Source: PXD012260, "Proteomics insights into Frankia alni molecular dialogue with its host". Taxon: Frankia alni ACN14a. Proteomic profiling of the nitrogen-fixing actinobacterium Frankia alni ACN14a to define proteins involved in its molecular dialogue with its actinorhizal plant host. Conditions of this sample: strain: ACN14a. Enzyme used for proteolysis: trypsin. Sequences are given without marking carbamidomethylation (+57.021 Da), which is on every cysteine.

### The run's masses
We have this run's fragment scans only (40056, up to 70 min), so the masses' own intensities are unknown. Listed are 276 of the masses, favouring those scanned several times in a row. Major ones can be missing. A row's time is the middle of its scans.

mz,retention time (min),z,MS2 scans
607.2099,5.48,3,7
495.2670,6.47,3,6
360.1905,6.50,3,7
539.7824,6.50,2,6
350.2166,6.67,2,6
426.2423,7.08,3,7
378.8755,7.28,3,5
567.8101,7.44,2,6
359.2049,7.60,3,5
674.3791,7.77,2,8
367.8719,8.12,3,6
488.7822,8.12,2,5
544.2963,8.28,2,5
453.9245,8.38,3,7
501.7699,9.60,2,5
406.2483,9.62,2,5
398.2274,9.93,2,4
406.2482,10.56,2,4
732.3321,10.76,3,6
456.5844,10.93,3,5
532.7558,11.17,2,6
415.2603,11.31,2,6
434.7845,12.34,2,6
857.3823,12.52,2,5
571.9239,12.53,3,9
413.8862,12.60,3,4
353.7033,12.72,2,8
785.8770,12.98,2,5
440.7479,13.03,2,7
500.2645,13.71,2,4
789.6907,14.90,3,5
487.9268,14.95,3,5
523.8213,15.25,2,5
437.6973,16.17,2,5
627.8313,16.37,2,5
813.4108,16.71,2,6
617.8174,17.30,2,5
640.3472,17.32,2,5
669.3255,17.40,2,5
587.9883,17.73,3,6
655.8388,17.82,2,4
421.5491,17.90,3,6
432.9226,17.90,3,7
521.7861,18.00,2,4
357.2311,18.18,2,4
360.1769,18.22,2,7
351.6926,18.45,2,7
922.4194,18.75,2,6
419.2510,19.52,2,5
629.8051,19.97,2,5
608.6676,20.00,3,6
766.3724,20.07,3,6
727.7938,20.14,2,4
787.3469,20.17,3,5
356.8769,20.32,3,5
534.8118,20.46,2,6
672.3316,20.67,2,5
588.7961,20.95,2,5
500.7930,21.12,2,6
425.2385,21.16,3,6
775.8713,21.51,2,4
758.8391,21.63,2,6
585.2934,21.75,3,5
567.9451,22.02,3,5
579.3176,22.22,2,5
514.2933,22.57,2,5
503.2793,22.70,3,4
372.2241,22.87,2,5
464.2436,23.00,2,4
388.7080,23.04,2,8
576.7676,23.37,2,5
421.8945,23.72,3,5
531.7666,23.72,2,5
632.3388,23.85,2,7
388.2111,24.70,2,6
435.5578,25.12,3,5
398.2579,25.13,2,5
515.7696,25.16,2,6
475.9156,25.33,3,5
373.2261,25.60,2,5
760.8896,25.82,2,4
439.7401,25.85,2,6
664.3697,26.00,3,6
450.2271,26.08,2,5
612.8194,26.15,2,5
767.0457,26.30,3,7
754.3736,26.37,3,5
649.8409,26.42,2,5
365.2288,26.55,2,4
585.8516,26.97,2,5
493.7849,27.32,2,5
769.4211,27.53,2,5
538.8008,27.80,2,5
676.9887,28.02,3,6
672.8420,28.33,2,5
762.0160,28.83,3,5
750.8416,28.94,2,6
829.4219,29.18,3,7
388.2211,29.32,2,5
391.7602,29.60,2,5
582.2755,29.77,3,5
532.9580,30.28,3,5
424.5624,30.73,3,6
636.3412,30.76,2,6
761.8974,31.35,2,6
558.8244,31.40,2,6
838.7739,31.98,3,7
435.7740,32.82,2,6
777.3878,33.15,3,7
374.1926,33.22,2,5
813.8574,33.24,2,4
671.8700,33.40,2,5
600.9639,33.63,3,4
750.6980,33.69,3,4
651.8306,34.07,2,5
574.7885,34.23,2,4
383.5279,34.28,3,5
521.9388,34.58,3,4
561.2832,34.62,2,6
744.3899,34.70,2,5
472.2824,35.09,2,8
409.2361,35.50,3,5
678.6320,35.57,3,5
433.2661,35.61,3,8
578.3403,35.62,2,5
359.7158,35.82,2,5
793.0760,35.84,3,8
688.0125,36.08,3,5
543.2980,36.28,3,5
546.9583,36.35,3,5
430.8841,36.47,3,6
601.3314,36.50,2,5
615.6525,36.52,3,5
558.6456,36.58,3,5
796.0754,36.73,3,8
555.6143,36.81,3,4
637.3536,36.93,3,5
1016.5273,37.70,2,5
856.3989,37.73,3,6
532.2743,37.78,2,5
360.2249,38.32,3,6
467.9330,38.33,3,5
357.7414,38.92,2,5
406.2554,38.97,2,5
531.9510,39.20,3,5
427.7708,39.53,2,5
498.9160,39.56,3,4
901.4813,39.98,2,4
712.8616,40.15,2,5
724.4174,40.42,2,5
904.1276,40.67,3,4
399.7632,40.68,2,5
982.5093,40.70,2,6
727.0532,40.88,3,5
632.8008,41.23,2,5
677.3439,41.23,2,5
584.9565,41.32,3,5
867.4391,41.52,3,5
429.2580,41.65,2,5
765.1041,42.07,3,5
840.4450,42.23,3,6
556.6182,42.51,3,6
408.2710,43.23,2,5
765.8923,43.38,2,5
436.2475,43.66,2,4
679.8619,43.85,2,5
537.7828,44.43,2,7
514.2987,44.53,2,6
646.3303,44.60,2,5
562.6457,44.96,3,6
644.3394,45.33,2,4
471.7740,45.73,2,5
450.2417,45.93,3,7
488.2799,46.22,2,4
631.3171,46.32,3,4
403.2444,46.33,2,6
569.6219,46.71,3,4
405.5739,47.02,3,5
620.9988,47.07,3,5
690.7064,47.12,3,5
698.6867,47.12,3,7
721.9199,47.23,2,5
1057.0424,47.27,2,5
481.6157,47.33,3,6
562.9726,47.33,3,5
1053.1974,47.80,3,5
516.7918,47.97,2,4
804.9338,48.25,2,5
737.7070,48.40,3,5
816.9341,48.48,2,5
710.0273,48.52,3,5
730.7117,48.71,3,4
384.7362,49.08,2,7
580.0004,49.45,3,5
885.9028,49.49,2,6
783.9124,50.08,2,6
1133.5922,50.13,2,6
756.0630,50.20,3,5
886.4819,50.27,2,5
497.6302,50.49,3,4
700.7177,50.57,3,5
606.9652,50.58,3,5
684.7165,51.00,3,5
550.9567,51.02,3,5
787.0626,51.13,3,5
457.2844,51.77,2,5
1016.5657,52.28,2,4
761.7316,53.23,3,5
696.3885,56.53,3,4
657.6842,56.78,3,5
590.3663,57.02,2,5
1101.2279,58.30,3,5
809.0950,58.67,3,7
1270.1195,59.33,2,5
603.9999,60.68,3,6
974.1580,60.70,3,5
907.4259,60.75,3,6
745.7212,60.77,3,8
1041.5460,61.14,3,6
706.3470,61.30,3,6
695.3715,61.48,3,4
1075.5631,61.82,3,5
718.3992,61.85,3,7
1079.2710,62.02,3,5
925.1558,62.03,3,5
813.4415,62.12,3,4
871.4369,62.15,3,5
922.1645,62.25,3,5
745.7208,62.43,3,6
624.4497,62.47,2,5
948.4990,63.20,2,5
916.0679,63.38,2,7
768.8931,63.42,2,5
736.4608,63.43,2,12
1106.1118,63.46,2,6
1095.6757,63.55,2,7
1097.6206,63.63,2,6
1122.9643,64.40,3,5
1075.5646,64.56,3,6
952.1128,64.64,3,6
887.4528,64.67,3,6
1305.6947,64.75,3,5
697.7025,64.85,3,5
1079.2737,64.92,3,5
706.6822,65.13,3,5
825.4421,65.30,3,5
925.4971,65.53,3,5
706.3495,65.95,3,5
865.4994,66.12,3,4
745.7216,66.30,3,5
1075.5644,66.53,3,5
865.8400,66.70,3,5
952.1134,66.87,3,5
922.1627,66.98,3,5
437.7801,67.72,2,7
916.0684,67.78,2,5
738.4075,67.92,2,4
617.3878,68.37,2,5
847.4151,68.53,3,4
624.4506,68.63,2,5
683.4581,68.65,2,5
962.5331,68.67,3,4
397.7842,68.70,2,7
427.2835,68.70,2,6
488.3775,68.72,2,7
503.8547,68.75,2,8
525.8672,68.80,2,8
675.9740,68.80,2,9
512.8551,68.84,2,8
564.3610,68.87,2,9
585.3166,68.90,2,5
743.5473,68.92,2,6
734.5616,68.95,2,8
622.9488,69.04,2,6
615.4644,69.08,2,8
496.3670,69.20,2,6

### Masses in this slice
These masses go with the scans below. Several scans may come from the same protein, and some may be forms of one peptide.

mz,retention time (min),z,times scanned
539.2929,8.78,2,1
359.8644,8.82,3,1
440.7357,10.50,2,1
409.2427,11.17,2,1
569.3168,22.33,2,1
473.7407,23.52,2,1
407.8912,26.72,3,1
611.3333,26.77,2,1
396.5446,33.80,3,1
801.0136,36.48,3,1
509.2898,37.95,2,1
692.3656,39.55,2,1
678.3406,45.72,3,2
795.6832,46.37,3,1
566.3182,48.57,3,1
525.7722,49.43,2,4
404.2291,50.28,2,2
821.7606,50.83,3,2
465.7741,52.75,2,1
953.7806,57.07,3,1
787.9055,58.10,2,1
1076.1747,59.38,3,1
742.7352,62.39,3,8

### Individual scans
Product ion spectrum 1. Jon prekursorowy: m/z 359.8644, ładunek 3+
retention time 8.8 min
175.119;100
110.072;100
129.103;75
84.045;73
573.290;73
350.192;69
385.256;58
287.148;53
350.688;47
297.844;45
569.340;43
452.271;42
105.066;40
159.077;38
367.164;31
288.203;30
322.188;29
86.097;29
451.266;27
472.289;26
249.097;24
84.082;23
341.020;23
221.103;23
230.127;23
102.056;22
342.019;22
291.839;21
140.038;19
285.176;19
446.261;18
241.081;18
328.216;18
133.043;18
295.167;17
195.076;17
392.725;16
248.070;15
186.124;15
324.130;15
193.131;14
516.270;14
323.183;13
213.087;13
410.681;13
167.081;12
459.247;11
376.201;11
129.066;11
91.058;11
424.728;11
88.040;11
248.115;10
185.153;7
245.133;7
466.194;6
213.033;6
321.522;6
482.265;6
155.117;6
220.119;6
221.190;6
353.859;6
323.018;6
Assignments: y1 = 175.119, y2 = 288.203, y3 = 385.256, y3 2+ = 193.131, y4 = 472.289, y5 = 569.340, y5 2+ = 285.176, y8 2+ = 446.261, y8 3+ = 297.844, y9 3+ = 321.522, b3 = 324.130, a1 = 88.040, a2 = 159.077, precursor-H2O 3+ = 353.859, internal HGK = 323.183, K-NH3 immonium = 84.082, L/I immonium = 86.097, H immonium = 110.072
Proposed peptide: DAHGKPSPLR, 99%
From: site-specific DNA-methyltransferase (adenine-specific) (FRAAL6331, Q0RC73)

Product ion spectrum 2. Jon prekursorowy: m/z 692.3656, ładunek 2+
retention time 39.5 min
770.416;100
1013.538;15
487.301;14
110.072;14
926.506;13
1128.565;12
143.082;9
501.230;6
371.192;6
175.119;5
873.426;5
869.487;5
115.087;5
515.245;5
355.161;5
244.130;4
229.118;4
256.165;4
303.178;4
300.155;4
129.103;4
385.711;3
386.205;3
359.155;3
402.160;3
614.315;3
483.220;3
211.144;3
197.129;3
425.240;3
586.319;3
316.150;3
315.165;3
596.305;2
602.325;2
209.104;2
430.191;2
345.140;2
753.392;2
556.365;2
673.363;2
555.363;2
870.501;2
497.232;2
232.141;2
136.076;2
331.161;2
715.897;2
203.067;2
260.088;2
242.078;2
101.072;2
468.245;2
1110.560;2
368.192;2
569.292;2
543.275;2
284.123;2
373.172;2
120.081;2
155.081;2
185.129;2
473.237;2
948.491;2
Assignments: y1 = 175.119, y2 = 232.141, y3 = 303.178, y5 = 487.301, y6 = 602.325, y7 = 673.363, y8 = 770.416, y8 2+ = 385.711, y9 = 869.487, y10 = 926.506, y11 = 1013.538, y12 = 1128.565, b2 = 143.082, b3 = 256.165, b4 = 371.192, b6 = 515.245, b7 = 614.315, y8-NH3 = 753.392, y12-H2O = 1110.560, b6-H2O = 497.232, b7-H2O = 596.305, a2 = 115.087, a7 = 586.319, internal AL = 185.129, internal VP = 197.129, internal DS = 203.067, internal LD = 229.118, internal DSG-H2O = 242.078, internal SGV = 244.130, internal DSG = 260.088, internal PAD = 284.123, internal ALD = 300.155, internal LDS = 316.150, internal PADA = 355.161, internal DSGV = 359.155, internal LDSG = 373.172, internal PADAI = 468.245
Proposed peptide: AALDSGVPADAIAGR, 99%
From: Uncharacterized protein (FRAAL2387, Q0RN56)

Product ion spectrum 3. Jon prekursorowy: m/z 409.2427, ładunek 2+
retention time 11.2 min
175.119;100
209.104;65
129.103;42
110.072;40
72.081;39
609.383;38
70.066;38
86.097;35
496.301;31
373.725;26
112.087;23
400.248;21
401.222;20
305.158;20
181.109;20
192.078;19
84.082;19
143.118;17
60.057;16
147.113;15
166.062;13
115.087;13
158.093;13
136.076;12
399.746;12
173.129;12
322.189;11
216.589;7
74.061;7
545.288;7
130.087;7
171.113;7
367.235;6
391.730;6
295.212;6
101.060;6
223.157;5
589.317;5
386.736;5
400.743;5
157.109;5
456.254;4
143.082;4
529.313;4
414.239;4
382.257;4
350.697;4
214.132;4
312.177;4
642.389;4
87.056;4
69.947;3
Assignments: y1 = 175.119, y2 = 312.177, y4 = 496.301, y5 = 609.383, y6 2+ = 373.725, b2 = 209.104, b3 = 322.189, y1-H2O = 157.109, y1-NH3 = 158.093, a2 = 181.109, L/I immonium = 86.097, H immonium = 110.072, R-NH3 immonium = 112.087
Proposed peptide: AHLALHR, 98%
From: site-specific DNA-methyltransferase (adenine-specific) (FRAAL6331, Q0RC73)

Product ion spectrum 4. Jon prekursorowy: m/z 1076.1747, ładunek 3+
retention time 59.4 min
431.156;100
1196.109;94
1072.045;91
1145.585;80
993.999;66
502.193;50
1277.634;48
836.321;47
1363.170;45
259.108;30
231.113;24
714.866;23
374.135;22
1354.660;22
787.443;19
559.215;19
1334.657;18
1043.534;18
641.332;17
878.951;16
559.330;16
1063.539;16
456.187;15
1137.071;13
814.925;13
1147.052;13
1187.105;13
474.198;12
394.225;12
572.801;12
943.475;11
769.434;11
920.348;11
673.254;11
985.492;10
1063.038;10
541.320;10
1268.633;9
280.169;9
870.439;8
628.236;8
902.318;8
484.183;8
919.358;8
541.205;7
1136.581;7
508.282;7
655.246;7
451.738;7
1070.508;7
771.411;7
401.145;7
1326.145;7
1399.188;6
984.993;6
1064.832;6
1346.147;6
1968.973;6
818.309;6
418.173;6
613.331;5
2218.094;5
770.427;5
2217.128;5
Assignments: y4 = 559.330, y4 2+ = 280.169, y6 = 787.443, y6 2+ = 394.225, y7 2+ = 451.738, y8 2+ = 508.282, y9 2+ = 572.801, y10 2+ = 641.332, y11 2+ = 714.866, y12 2+ = 771.411, y13 2+ = 814.925, y14 2+ = 878.951, y15 2+ = 943.475, y16 2+ = 993.999, y17 2+ = 1043.534, y18 2+ = 1072.045, y19 2+ = 1145.585, y20 2+ = 1196.109, y21 2+ = 1277.634, y22 2+ = 1334.657, y23 2+ = 1363.170, b2 = 259.108, b3 = 374.135, b4 = 431.156, b5 = 502.193, b6 = 559.215, b7 = 673.254, b8 = 836.321, y4-H2O = 541.320, y6-H2O = 769.434, y14-NH3 2+ = 870.439, y16-H2O = 1968.973, y16-H2O 2+ = 984.993, y16-NH3 2+ = 985.492, y18-H2O 2+ = 1063.038, y18-NH3 2+ = 1063.539, y19-H2O 2+ = 1136.581, y19-NH3 2+ = 1137.071, y20-H2O 2+ = 1187.105, y21-H2O 2+ = 1268.633, y22-NH3 2+ = 1326.145, y23-NH3 2+ = 1354.660, b5-H2O = 484.183, b6-H2O = 541.205, b7-H2O = 655.246, b8-H2O = 818.309, b9-H2O = 919.358, b9-NH3 = 920.348, a2 = 231.113, a5 = 474.198, precursor-NH3 3+ = 1070.508
Proposed peptide: (pyro)-QFDGAGNYTFGVTEQSIFHEIDIDRIDR, 99%
From: Large ribosomal subunit protein uL5 (rplE, Q0RRQ9)

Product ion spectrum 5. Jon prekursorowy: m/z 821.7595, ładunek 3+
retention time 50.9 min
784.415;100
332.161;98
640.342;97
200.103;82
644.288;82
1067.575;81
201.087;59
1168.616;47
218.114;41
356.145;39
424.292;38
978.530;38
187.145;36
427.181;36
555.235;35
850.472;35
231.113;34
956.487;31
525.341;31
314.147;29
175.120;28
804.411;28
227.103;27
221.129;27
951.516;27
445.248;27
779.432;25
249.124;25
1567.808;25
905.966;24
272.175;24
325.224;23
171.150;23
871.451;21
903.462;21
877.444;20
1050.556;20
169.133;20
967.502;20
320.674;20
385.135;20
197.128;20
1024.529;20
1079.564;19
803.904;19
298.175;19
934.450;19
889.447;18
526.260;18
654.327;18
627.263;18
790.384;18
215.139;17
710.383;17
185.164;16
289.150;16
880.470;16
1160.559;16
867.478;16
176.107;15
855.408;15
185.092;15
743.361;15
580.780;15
Assignments: y2 = 218.114, y3 = 289.150, y6 = 644.288, y7 = 743.361, y8 = 871.451, y10 = 1067.575, y11 = 1168.616, b2 = 249.124, y2-H2O = 200.103, y2-NH3 = 201.087, y6-NH3 = 627.263, y10-NH3 = 1050.556, b2-H2O = 231.113, b3-H2O = 332.161, b4-H2O = 445.248, b10-H2O = 903.462, a2 = 221.129, internal VTP = 298.175, internal PVK = 325.224, internal PEE = 356.145, internal PVKV = 424.292, internal PEEA = 427.181
Proposed peptide: FTTIGGSGSLSTSVTPVKVPEEAQA, 90%
From: Ammonium transporter (amtB, Q0RS93)

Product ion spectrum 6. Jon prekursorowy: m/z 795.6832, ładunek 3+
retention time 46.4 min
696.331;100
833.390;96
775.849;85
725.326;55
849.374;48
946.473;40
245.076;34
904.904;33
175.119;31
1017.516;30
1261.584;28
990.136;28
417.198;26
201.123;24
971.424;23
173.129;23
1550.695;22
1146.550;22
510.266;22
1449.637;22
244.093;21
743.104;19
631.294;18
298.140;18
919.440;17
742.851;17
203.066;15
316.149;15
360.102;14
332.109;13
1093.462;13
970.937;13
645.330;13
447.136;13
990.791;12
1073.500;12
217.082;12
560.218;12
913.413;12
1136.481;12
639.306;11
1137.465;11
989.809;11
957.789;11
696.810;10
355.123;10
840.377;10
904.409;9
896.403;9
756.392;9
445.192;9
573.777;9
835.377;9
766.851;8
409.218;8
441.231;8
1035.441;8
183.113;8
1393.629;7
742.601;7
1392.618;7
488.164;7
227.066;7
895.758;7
Assignments: y1 = 175.119, y3 = 409.218, y4 = 510.266, y5 = 639.306, y6 = 696.331, y7 = 833.390, y7 2+ = 417.198, y8 = 946.473, y9 = 1017.516, y10 = 1146.550, y10 2+ = 573.777, y11 = 1261.584, y11 2+ = 631.294, y12 = 1392.618, y12 2+ = 696.810, y13 = 1449.637, y13 2+ = 725.326, y14 = 1550.695, y14 2+ = 775.849, y15 2+ = 849.374, y16 2+ = 913.413, y17 2+ = 970.937, y18 2+ = 1035.441, y20 2+ = 1136.481, b2 = 201.123, b3 = 316.149, b4 = 445.192, b5 = 560.218, y14-H2O 2+ = 766.851, y15-H2O 2+ = 840.377, y16-H2O 2+ = 904.409, y16-NH3 2+ = 904.904, b2-H2O = 183.113, b3-H2O = 298.140, a2 = 173.129, internal SD = 203.066, internal DE-CO = 217.082, internal DE-H2O = 227.066, internal DQ = 244.093, internal DE = 245.076, internal SDE = 332.109, internal DED = 360.102, internal SDED = 447.136, internal DEDQ = 488.164, y12 M+1 = 1393.629
Proposed peptide: LSDEDQFTGMDEALHGETAYR, 99%
From: Ammonium transporter (amtB, Q0RS93)

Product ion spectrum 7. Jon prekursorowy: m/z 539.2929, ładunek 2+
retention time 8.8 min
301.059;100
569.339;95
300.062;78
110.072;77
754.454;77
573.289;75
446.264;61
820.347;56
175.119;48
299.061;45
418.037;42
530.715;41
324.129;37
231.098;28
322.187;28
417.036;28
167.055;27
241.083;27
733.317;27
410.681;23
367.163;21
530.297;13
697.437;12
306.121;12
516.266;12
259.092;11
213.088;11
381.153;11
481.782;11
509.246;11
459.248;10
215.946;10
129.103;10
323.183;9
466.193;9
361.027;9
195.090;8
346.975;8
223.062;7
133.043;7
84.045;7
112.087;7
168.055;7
The same neutral mass as scan 1, in a different charge state and at about the same time. The peaks in common include that scan's b3, y1, y5 and y8 2+.
Assignments: y1 = 175.119, y5 = 569.339, y6 = 697.437, y7 = 754.454, y8 2+ = 446.264, y9 2+ = 481.782, b3 = 324.129, b4 = 381.153, b5 = 509.246, b3-H2O = 306.121, precursor-H2O 2+ = 530.297, internal HGK = 323.183, H immonium = 110.072, R-NH3 immonium = 112.087
Proposed peptide: DAHGKPSPLR, 99%
From: site-specific DNA-methyltransferase (adenine-specific) (FRAAL6331, Q0RC73)
Probable co-eluting peptide: EESCGGHFR (2+), giving b2 = 259.092, y2 = 322.187, y3 = 459.248, y4 = 516.266, y5 = 573.289, y6 = 733.317

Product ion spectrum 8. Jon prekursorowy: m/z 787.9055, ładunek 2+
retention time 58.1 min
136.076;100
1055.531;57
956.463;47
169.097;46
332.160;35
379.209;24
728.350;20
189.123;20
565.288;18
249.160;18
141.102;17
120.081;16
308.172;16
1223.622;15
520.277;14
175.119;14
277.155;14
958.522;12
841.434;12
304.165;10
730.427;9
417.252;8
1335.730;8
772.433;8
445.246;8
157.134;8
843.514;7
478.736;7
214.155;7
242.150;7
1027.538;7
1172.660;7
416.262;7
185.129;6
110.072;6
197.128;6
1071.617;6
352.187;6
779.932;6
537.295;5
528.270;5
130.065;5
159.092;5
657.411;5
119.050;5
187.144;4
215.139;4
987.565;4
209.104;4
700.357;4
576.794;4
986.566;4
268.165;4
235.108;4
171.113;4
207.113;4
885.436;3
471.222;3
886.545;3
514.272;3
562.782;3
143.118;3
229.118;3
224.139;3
Assignments: nothing assigned
Proposed peptide: unassigned

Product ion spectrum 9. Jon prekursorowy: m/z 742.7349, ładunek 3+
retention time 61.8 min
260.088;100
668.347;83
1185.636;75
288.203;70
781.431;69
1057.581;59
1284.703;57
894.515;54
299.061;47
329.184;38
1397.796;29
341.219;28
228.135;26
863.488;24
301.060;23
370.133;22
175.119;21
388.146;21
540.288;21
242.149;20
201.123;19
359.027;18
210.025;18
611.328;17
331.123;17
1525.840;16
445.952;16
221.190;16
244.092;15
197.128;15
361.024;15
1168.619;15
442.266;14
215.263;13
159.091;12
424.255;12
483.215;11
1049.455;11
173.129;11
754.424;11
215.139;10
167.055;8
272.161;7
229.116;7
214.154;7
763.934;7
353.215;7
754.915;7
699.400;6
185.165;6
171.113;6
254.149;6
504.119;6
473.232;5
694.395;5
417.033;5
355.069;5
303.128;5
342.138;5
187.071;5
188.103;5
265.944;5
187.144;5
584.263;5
Assignments: nothing assigned
Proposed peptide: not identified

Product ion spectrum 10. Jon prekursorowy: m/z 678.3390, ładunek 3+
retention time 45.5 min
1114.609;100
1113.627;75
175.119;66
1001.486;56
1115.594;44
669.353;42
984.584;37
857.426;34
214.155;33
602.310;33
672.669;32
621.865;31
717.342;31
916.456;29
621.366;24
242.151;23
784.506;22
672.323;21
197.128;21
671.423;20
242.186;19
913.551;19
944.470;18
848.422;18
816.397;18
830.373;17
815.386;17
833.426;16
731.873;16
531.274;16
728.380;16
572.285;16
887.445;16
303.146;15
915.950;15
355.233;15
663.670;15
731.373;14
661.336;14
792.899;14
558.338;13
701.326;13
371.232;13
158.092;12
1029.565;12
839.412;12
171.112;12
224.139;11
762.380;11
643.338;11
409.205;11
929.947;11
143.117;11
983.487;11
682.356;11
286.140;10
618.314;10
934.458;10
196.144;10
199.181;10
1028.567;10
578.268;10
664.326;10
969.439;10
Assignments: y1 = 175.119, y4 = 572.285, y5 = 701.326, y6 = 830.373, y12 2+ = 728.380, y13 2+ = 792.899, y14 2+ = 857.426, b4 = 578.268, b6 = 762.380, b7 = 833.426, b8 = 934.458, b12 2+ = 731.373, b14 2+ = 848.422, b15 2+ = 929.947, y1-NH3 = 158.092, y7-NH3 = 969.439, b2-NH3 = 303.146, b7-NH3 = 816.397, b8-H2O = 916.456, b14-H2O 2+ = 839.412, precursor-NH3 3+ = 672.669, b12 2+ M+1 = 731.873
Proposed peptide: YREEIAATLREEFSYR, 99%
From: Large ribosomal subunit protein uL5 (rplE, Q0RRQ9)

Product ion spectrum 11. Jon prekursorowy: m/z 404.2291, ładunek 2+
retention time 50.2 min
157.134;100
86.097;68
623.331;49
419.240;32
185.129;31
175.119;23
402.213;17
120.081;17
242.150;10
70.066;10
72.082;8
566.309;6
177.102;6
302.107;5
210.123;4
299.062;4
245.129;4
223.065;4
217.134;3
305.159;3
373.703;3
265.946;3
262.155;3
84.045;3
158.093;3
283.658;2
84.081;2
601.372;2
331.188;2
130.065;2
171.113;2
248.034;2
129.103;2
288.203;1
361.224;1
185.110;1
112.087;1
Assignments: y1 = 175.119, y3 = 419.240, y4 = 566.309, y4 2+ = 283.658, y5 = 623.331, b2 = 185.129, b3 = 242.150, y1-NH3 = 158.093, y2-NH3 = 305.159, y3-NH3 = 402.213, a2 = 157.134, internal LG = 171.113, internal FP-CO = 217.134, internal FP = 245.129, P immonium = 70.066, L/I immonium = 86.097, R-NH3 immonium = 112.087, F immonium = 120.081
Proposed peptide: ALGFPFR, 95%
From: Large ribosomal subunit protein uL5 (rplE, Q0RRQ9)

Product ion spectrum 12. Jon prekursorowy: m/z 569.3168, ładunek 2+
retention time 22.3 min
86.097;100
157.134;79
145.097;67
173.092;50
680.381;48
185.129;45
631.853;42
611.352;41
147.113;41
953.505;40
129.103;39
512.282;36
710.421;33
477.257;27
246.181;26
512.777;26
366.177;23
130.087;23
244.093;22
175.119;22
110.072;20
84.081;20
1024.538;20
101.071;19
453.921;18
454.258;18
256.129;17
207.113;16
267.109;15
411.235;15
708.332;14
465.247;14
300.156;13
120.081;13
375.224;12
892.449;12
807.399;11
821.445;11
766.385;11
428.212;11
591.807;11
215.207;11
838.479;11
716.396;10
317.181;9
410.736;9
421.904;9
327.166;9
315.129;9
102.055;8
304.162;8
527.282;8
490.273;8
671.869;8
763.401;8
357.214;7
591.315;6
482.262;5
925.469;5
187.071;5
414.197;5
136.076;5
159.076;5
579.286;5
Assignments: y1 = 147.113, y2 = 246.181, y3 = 375.224, y4 = 512.282, y5 = 611.352, y6 = 710.421, y7 = 838.479, y8 = 953.505, y8 2+ = 477.257, y9 = 1024.538, y9 2+ = 512.777, b2 = 185.129, b3 = 300.156, b4 = 428.212, b5 = 527.282, b7 = 763.401, b8 = 892.449, y1-H2O = 129.103, y1-NH3 = 130.087, y3-H2O = 357.214, y7-NH3 = 821.445, y7-H2O 2+ = 410.736, a2 = 157.134, internal AD-CO = 159.076, internal AD = 187.071, internal DQ = 244.093, internal HE = 267.109, internal ADQ = 315.129, internal VHE = 366.177, internal ADQV = 414.197, internal VVHE = 465.247, K-NH3 immonium = 84.081, L/I immonium = 86.097, Q immonium = 101.071, E immonium = 102.055, H immonium = 110.072
Proposed peptide: LADQVVHEVK, 99%
From: Chromosome partitioning protein parA (parA, Q0RAP1)

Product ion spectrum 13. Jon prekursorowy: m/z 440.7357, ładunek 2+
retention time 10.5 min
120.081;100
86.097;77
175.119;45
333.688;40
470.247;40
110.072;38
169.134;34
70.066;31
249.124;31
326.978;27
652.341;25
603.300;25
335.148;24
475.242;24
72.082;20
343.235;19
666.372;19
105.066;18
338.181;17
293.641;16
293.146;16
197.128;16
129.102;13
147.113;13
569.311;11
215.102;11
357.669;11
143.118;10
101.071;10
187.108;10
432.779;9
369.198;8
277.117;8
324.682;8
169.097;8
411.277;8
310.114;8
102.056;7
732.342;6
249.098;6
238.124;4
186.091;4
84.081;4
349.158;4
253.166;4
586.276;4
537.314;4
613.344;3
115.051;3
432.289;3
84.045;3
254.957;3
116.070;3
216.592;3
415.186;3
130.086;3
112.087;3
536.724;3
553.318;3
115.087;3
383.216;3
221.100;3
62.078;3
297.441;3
Assignments: y1 = 175.119, y3 = 369.198, y4 = 470.247, y5 = 569.311, y6 = 666.372, y6 2+ = 333.688, b2 = 215.102, y6-H2O 2+ = 324.682, a2 = 187.108, P immonium = 70.066, V immonium = 72.082, H immonium = 110.072, R-NH3 immonium = 112.087
Proposed peptide: VDPVTGHR, 99%
From: site-specific DNA-methyltransferase (adenine-specific) (FRAAL6331, Q0RC73)

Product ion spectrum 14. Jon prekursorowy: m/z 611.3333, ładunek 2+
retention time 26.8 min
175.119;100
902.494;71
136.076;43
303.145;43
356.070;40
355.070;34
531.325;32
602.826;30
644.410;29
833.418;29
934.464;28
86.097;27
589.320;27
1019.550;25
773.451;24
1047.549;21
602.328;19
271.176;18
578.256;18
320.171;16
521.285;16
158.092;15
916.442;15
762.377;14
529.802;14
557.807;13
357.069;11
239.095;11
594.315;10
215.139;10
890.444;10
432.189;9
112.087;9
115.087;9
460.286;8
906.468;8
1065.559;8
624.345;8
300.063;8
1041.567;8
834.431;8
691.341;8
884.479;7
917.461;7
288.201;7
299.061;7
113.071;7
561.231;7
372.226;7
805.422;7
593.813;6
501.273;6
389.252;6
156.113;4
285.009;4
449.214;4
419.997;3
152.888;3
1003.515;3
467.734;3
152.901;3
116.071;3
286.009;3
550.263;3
Against scan 10, the neutral mass is about 811.34 Da lighter. Recurring here: scan 10's b4, b6, b7, b8 and y1.
Assignments: y1 = 175.119, y2 = 288.201, y3 = 389.252, y4 = 460.286, y5 = 531.325, y6 = 644.410, y7 = 773.451, y8 = 902.494, y9 2+ = 529.802, b2 = 320.171, b3 = 449.214, b4 = 578.256, b5 = 691.341, b6 = 762.377, b7 = 833.418, b8 = 934.464, b8 2+ = 467.734, b9 = 1047.549, y1-NH3 = 158.092, y2-NH3 = 271.176, y3-NH3 = 372.226, y8-H2O = 884.479, y9-NH3 = 1041.567, y9-NH3 2+ = 521.285, b2-NH3 = 303.145, b3-NH3 = 432.189, b4-NH3 = 561.231, b8-H2O = 916.442, a4 = 550.263, a7 = 805.422, a8 = 906.468, a9 = 1019.550, precursor-H2O 2+ = 602.328, precursor-NH3 2+ = 602.826, internal TL = 215.139, L/I immonium = 86.097, R-NH3 immonium = 112.087, Y immonium = 136.076
Proposed peptide: YREEIAATLR, 99%
From: Large ribosomal subunit protein uL5 (rplE, Q0RRQ9)

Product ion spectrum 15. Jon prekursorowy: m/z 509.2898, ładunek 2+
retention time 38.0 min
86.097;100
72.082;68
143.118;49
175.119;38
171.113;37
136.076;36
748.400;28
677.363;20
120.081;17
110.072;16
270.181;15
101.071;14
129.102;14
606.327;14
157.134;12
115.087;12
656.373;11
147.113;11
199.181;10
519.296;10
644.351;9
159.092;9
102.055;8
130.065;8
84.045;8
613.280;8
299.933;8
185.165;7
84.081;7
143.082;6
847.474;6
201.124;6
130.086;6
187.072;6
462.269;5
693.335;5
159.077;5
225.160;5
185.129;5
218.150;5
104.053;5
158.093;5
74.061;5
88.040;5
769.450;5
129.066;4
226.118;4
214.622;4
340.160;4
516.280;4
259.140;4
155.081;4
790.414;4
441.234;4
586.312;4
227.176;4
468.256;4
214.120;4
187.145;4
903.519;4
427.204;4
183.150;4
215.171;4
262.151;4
Assignments: y1 = 147.113, y2 = 218.150, y4 = 462.269, y5 = 519.296, y6 = 606.327, y7 = 677.363, y8 = 748.400, y9 = 847.474, b2 = 171.113, b3 = 270.181, y1-H2O = 129.102, y1-NH3 = 130.086, y2-NH3 = 201.124, a2 = 143.118, internal AA-CO = 115.087, internal AA = 143.082, internal GP = 155.081, internal AS = 159.077, V immonium = 72.082, K-NH3 immonium = 84.081, L/I immonium = 86.097, F immonium = 120.081
Proposed peptide: GLVAASGPFAK, 99%
From: site-specific DNA-methyltransferase (adenine-specific) (FRAAL6331, Q0RC73)

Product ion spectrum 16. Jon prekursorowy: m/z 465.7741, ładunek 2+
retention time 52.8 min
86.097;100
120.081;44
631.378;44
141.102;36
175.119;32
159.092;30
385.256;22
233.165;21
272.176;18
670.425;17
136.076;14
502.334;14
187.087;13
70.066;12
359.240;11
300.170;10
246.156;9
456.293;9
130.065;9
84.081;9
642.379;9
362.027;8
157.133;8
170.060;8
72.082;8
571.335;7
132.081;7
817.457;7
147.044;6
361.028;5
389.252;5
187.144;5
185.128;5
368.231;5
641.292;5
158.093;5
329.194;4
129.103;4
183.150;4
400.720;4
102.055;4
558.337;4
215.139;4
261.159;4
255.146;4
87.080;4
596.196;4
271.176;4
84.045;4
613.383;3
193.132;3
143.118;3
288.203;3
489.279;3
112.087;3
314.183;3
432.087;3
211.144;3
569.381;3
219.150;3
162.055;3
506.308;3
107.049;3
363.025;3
Assignments: y1 = 175.119, y2 = 288.203, y3 = 389.252, y4 = 502.334, y5 = 631.378, y6 = 817.457, b2 = 300.170, y1-NH3 = 158.093, y2-NH3 = 271.176, y6-NH3 2+ = 400.720, a2 = 272.176, internal LT-CO = 187.144, internal LT = 215.139, E-H2O immonium = 84.045, L/I immonium = 86.097, E immonium = 102.055, R-NH3 immonium = 112.087, W immonium = 159.092
Proposed peptide: LWELTIR, 99%
From: site-specific DNA-methyltransferase (adenine-specific) (FRAAL6331, Q0RC73)

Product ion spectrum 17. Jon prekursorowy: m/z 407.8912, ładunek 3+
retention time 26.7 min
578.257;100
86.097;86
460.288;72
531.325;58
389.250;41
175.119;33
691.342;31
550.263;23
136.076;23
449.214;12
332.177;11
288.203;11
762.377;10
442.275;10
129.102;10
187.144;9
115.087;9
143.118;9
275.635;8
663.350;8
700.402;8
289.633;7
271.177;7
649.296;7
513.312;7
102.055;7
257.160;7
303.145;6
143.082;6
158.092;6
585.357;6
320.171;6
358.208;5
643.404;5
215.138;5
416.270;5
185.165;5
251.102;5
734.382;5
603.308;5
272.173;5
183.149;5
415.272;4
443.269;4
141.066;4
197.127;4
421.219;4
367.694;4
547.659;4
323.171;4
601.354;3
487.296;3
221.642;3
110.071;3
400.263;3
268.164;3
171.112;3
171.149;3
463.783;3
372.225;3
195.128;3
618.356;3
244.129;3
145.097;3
Same neutral mass as scan 14, in a different charge state and at about the same time. The peaks in common include that scan's b4, b5, b6, y1, y2, y3, y4 and y5.
Assignments: y1 = 175.119, y2 = 288.203, y3 = 389.250, y3 2+ = 195.128, y4 = 460.288, y5 = 531.325, b2 = 320.171, b3 = 449.214, b4 = 578.257, b4 2+ = 289.633, b5 = 691.342, b6 = 762.377, y1-NH3 = 158.092, y2-NH3 = 271.177, y3-NH3 = 372.225, y4-H2O = 442.275, y4-H2O 2+ = 221.642, y5-H2O = 513.312, y5-H2O 2+ = 257.160, b2-NH3 = 303.145, a3 = 421.219, a4 = 550.263, a5 = 663.350, a6 = 734.382, internal AA-CO = 115.087, internal AA = 143.082, internal TL-CO = 187.144, internal TL-H2O = 197.127, internal TL = 215.138, internal AAT = 244.129, L/I immonium = 86.097, E immonium = 102.055, Y immonium = 136.076
Proposed peptide: YREEIAATLR, 99%
From: Large ribosomal subunit protein uL5 (rplE, Q0RRQ9)

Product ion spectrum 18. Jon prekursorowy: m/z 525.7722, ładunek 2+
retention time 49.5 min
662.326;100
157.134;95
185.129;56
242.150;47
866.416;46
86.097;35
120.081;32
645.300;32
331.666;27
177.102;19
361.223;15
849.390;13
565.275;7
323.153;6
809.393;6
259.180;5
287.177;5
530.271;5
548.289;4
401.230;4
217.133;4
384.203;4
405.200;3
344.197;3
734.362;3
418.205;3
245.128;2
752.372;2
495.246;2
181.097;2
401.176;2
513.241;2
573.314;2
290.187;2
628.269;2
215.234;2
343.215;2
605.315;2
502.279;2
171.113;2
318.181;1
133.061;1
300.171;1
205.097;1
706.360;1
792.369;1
Against scan 11, this peptide measures about 243.09 Da heavier. Recurring here: that scan's b2 and b3. Shifted by that mass, divided by the ion's charge: scan 11's y1 to 418.205 (y3 here), y3 to 662.326 (y5 here), y4 to 809.393 (y6 here), y4 2+ to 405.200 (y6 2+ here), y5 to 866.416 (y7 here).
Assignments: y1 = 133.061, y3 = 418.205, y4 = 565.275, y5 = 662.326, y5 2+ = 331.666, y6 = 809.393, y6 2+ = 405.200, y7 = 866.416, b2 = 185.129, b3 = 242.150, y3-NH3 = 401.176, y5-NH3 = 645.300, y5-NH3 2+ = 323.153, y6-NH3 = 792.369, y7-NH3 = 849.390, a2 = 157.134, internal LG = 171.113, internal GF-CO = 177.102, internal GF = 205.097, internal FP-CO = 217.133, internal FP = 245.128, internal LGF = 318.181, internal PFR = 401.230, internal PFRE = 530.271, L/I immonium = 86.097, F immonium = 120.081
Proposed peptide: ALGFPFREN, 99%
From: Large ribosomal subunit protein uL5 (rplE, Q0RRQ9)

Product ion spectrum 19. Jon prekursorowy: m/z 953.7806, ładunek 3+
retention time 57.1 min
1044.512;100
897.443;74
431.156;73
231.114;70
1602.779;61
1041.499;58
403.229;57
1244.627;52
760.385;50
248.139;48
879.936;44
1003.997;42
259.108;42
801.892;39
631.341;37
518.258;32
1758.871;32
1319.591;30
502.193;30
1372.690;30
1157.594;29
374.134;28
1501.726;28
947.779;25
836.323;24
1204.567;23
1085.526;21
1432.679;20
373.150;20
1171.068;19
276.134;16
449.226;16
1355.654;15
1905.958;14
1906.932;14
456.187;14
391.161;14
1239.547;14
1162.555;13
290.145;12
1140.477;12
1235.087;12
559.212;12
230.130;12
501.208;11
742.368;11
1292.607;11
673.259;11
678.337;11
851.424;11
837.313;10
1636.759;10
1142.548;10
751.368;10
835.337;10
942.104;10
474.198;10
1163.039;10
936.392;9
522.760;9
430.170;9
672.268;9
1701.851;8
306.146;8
Assignments: y2 = 290.145, y3 = 403.229, y4 = 518.258, y5 = 631.341, y6 = 760.385, y7 = 897.443, y7 2+ = 449.226, y8 = 1044.512, y8 2+ = 522.760, y9 = 1157.594, y10 = 1244.627, y11 = 1372.690, y12 = 1501.726, y12 2+ = 751.368, y13 = 1602.779, y13 2+ = 801.892, y14 = 1701.851, y14 2+ = 851.424, y15 = 1758.871, y15 2+ = 879.936, y17 2+ = 1003.997, y18 2+ = 1085.526, y19 2+ = 1142.548, y20 2+ = 1171.068, y22 2+ = 1235.087, y23 2+ = 1292.607, b2 = 276.134, b3 = 391.161, y6-H2O = 742.368, y11-NH3 = 1355.654, y11-NH3 2+ = 678.337, b2-NH3 = 259.108, b3-H2O = 373.150, b3-NH3 = 374.134, b4-H2O = 430.170, b4-NH3 = 431.156, b5-H2O = 501.208, b5-NH3 = 502.193, b6-NH3 = 559.212, b7-H2O = 672.268, b7-NH3 = 673.259, b8-H2O = 835.337, b8-NH3 = 836.323, b9-H2O = 936.392, b11-H2O = 1140.477, b12-H2O = 1239.547, b21-NH3 2+ = 1163.039, a2 = 248.139, precursor-H2O 3+ = 947.779, internal TFG = 306.146
Proposed peptide: QFDGAGNYTFGVTEQSIFHEIDIDR, 99%
From: Large ribosomal subunit protein uL5 (rplE, Q0RRQ9)

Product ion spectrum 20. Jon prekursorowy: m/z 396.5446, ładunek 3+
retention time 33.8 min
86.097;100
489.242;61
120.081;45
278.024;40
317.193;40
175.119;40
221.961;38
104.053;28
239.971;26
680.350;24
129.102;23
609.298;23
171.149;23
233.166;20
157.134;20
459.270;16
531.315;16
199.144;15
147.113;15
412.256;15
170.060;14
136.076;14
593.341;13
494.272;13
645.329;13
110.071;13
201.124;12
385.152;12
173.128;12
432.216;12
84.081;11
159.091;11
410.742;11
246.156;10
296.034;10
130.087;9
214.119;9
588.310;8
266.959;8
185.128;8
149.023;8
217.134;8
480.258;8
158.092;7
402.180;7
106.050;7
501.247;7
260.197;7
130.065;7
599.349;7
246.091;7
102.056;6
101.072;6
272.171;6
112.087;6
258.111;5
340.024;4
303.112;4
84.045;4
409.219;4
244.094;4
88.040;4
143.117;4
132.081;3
Assignments: y1 = 175.119, y2 = 246.156, y3 = 317.193, y4 = 432.216, y5 = 489.242, y6 = 588.310, y7 = 645.329, b2 = 199.144, b4 = 412.256, y1-NH3 = 158.092, a2 = 171.149, internal GVG = 214.119, internal GDA = 244.094, internal NMG = 303.112, internal VNMG = 402.180, D immonium = 88.040, M immonium = 104.053, R-NH3 immonium = 112.087
Proposed peptide: VVVNMGVGDAAR, 99%
From: Large ribosomal subunit protein uL5 (rplE, Q0RRQ9)

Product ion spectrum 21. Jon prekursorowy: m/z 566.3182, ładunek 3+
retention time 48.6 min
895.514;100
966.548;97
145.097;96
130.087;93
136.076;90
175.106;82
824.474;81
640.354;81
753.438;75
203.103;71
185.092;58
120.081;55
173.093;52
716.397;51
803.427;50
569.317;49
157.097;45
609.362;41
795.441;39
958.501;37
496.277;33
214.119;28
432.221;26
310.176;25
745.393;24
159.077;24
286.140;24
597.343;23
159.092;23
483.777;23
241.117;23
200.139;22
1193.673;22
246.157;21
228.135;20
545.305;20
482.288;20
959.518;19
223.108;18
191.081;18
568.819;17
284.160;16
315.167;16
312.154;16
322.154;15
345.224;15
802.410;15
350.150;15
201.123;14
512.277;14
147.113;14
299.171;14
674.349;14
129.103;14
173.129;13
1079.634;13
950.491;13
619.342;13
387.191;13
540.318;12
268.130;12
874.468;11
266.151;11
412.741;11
Assignments: y3 = 345.224, y4 = 482.288, y5 = 569.317, y6 = 640.354, y7 = 753.438, y8 = 824.474, y8 2+ = 412.741, y9 = 895.514, y10 = 966.548, y10 2+ = 483.777, y11 = 1079.634, y11 2+ = 540.318, y12 = 1193.673, y12 2+ = 597.343, b2 = 203.103, b2-H2O = 185.092, b3-H2O = 286.140, b4-H2O = 387.191, a2 = 175.106, internal AS = 159.077, internal TV-CO = 173.129, internal NL-CO = 200.139, internal TV = 201.123, internal VN = 214.119, internal NL = 228.135, internal NLA = 299.171, internal TVN = 315.167
Proposed peptide: TTTTVNLAAALASHGIR, 99%
From: Chromosome partitioning protein parA (parA, Q0RAP1)

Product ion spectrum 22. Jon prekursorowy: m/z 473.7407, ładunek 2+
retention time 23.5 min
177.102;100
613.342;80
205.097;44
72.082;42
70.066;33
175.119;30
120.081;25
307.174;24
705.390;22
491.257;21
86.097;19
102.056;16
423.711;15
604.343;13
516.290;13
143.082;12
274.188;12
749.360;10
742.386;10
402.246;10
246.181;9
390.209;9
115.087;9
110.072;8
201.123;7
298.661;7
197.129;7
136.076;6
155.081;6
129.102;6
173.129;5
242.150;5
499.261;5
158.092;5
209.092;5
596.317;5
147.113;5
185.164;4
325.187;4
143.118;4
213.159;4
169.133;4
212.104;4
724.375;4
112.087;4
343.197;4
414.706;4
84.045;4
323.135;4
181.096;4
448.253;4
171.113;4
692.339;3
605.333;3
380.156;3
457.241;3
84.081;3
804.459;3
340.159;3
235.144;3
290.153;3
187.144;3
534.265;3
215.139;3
Assignments: y1 = 175.119, y2 = 274.188, y4 = 402.246, y5 = 516.290, y6 = 613.342, y6 2+ = 307.174, y7 = 742.386, b2 = 205.097, y1-NH3 = 158.092, y5-NH3 = 499.261, y6-NH3 = 596.317, y6-NH3 2+ = 298.661, y7-H2O = 724.375, a2 = 177.102, internal AV-CO = 143.118, internal AV = 171.113, internal PN = 212.104, internal PNGA = 340.159, P immonium = 70.066, V immonium = 72.082, E-H2O immonium = 84.045, E immonium = 102.056, R-NH3 immonium = 112.087, F immonium = 120.081
Proposed peptide: GFEPNGAVR, 99%
From: Chromosome partitioning protein parA (parA, Q0RAP1)
Probable co-eluting peptide: AAVTLTGTGR (2+), giving b2 = 143.082, b3 = 242.150, b4 = 343.197, y4 = 390.209, y5 = 491.257, y6 = 604.343, y7 = 705.390, y8 = 804.459

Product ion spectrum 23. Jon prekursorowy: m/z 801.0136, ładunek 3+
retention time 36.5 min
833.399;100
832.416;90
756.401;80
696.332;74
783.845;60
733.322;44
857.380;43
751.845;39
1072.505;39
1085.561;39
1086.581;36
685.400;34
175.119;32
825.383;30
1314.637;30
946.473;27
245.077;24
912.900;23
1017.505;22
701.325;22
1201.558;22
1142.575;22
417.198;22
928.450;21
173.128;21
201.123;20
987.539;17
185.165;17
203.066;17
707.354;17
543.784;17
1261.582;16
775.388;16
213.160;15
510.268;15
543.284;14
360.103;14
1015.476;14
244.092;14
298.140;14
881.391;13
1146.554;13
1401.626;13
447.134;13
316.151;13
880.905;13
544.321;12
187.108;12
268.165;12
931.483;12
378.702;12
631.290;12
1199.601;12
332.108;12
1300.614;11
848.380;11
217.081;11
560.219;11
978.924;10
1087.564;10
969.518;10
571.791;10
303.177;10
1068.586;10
Against scan 6, the neutral mass is about 15.99 Da heavier. The peaks in common include scan 6's y4, y6, y7 2+, y8, y9, y10, y11 and y11 2+. Moved by the same mass, divided by the ion's charge: scan 6's y13 2+ to 733.322, y14 2+ to 783.845, y15 2+ to 857.380, y17 2+ to 978.924.
Assignments: y1 = 175.119, y4 = 510.268, y6 = 696.332, y7 2+ = 417.198, y8 = 946.473, y9 = 1017.505, y10 = 1146.554, y11 = 1261.582, y11 2+ = 631.290, y13 2+ = 733.322, y14 2+ = 783.845, y15 2+ = 857.380, y17 2+ = 978.924, b2 = 201.123, b3 = 316.151, b5 = 560.219, y13-CH4SO 2+ = 701.325, y14-CH4SO 2+ = 751.845, y15-CH4SO 2+ = 825.383, y15-H2O 2+ = 848.380, y16-NH3 2+ = 912.900, b3-H2O = 298.140, a2 = 173.128, internal SD = 203.066, internal DE-CO = 217.081, internal DQ = 244.092, internal DE = 245.077, internal SDE = 332.108, internal DED = 360.103, internal SDED = 447.134
Proposed peptide: LSDEDQFTGM(ox)DEALHGETAYR, 99%
From: Ammonium transporter (amtB, Q0RS93)

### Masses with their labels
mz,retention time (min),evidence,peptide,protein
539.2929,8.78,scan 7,DAHGKPSPLR,site-specific DNA-methyltransferase (adenine-specific) (Q0RC73)
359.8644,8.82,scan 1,DAHGKPSPLR,site-specific DNA-methyltransferase (adenine-specific) (Q0RC73)
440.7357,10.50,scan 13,VDPVTGHR,site-specific DNA-methyltransferase (adenine-specific) (Q0RC73)
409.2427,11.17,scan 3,AHLALHR,site-specific DNA-methyltransferase (adenine-specific) (Q0RC73)
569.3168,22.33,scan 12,LADQVVHEVK,parA
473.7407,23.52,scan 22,GFEPNGAVR,parA
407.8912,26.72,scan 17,YREEIAATLR,rplE
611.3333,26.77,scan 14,YREEIAATLR,rplE
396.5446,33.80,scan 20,VVVNMGVGDAAR,rplE
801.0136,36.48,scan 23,LSDEDQFTGM(ox)DEALHGETAYR,amtB
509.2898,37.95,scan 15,GLVAASGPFAK,site-specific DNA-methyltransferase (adenine-specific) (Q0RC73)
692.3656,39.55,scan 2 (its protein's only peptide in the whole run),AALDSGVPADAIAGR,Uncharacterized protein (Q0RN56) (rests on one peptide)
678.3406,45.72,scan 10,YREEIAATLREEFSYR,rplE
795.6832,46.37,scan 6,LSDEDQFTGMDEALHGETAYR,amtB
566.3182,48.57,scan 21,TTTTVNLAAALASHGIR,parA
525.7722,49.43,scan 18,ALGFPFREN,rplE
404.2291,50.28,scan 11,ALGFPFR,rplE
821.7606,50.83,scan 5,FTTIGGSGSLSTSVTPVKVPEEAQA,amtB
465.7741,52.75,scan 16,LWELTIR,site-specific DNA-methyltransferase (adenine-specific) (Q0RC73)
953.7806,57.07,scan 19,QFDGAGNYTFGVTEQSIFHEIDIDR,rplE
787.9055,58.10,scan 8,unknown,-
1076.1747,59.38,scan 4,(pyro)-QFDGAGNYTFGVTEQSIFHEIDIDRIDR,rplE
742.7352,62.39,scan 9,unknown,-

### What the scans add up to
- Scans 1, 3, 7, 13, 15 and 16: 5 peptides of site-specific DNA-methyltransferase (adenine-specific) (FRAAL6331, Q0RC73). These scans cover residues 36-56, 512-519, 627-633 and 774-780 of its 1594 residues.
- Scans 4, 10, 11, 14, 17, 18, 19 and 20: 7 peptides of Large ribosomal subunit protein uL5 (rplE, Q0RRQ9). These scans cover residues 22-37, 48-59, 135-162 and 186-194 of its 194 residues.
- Scans 5, 6 and 23: 2 peptides of Ammonium transporter (amtB, Q0RS93). These scans cover residues 351-396 of its 396 residues.
- Scans 12, 21 and 22: 3 peptides of Chromosome partitioning protein parA (parA, Q0RAP1). These scans cover residues 4-20, 180-189 and 241-249 of its 249 residues.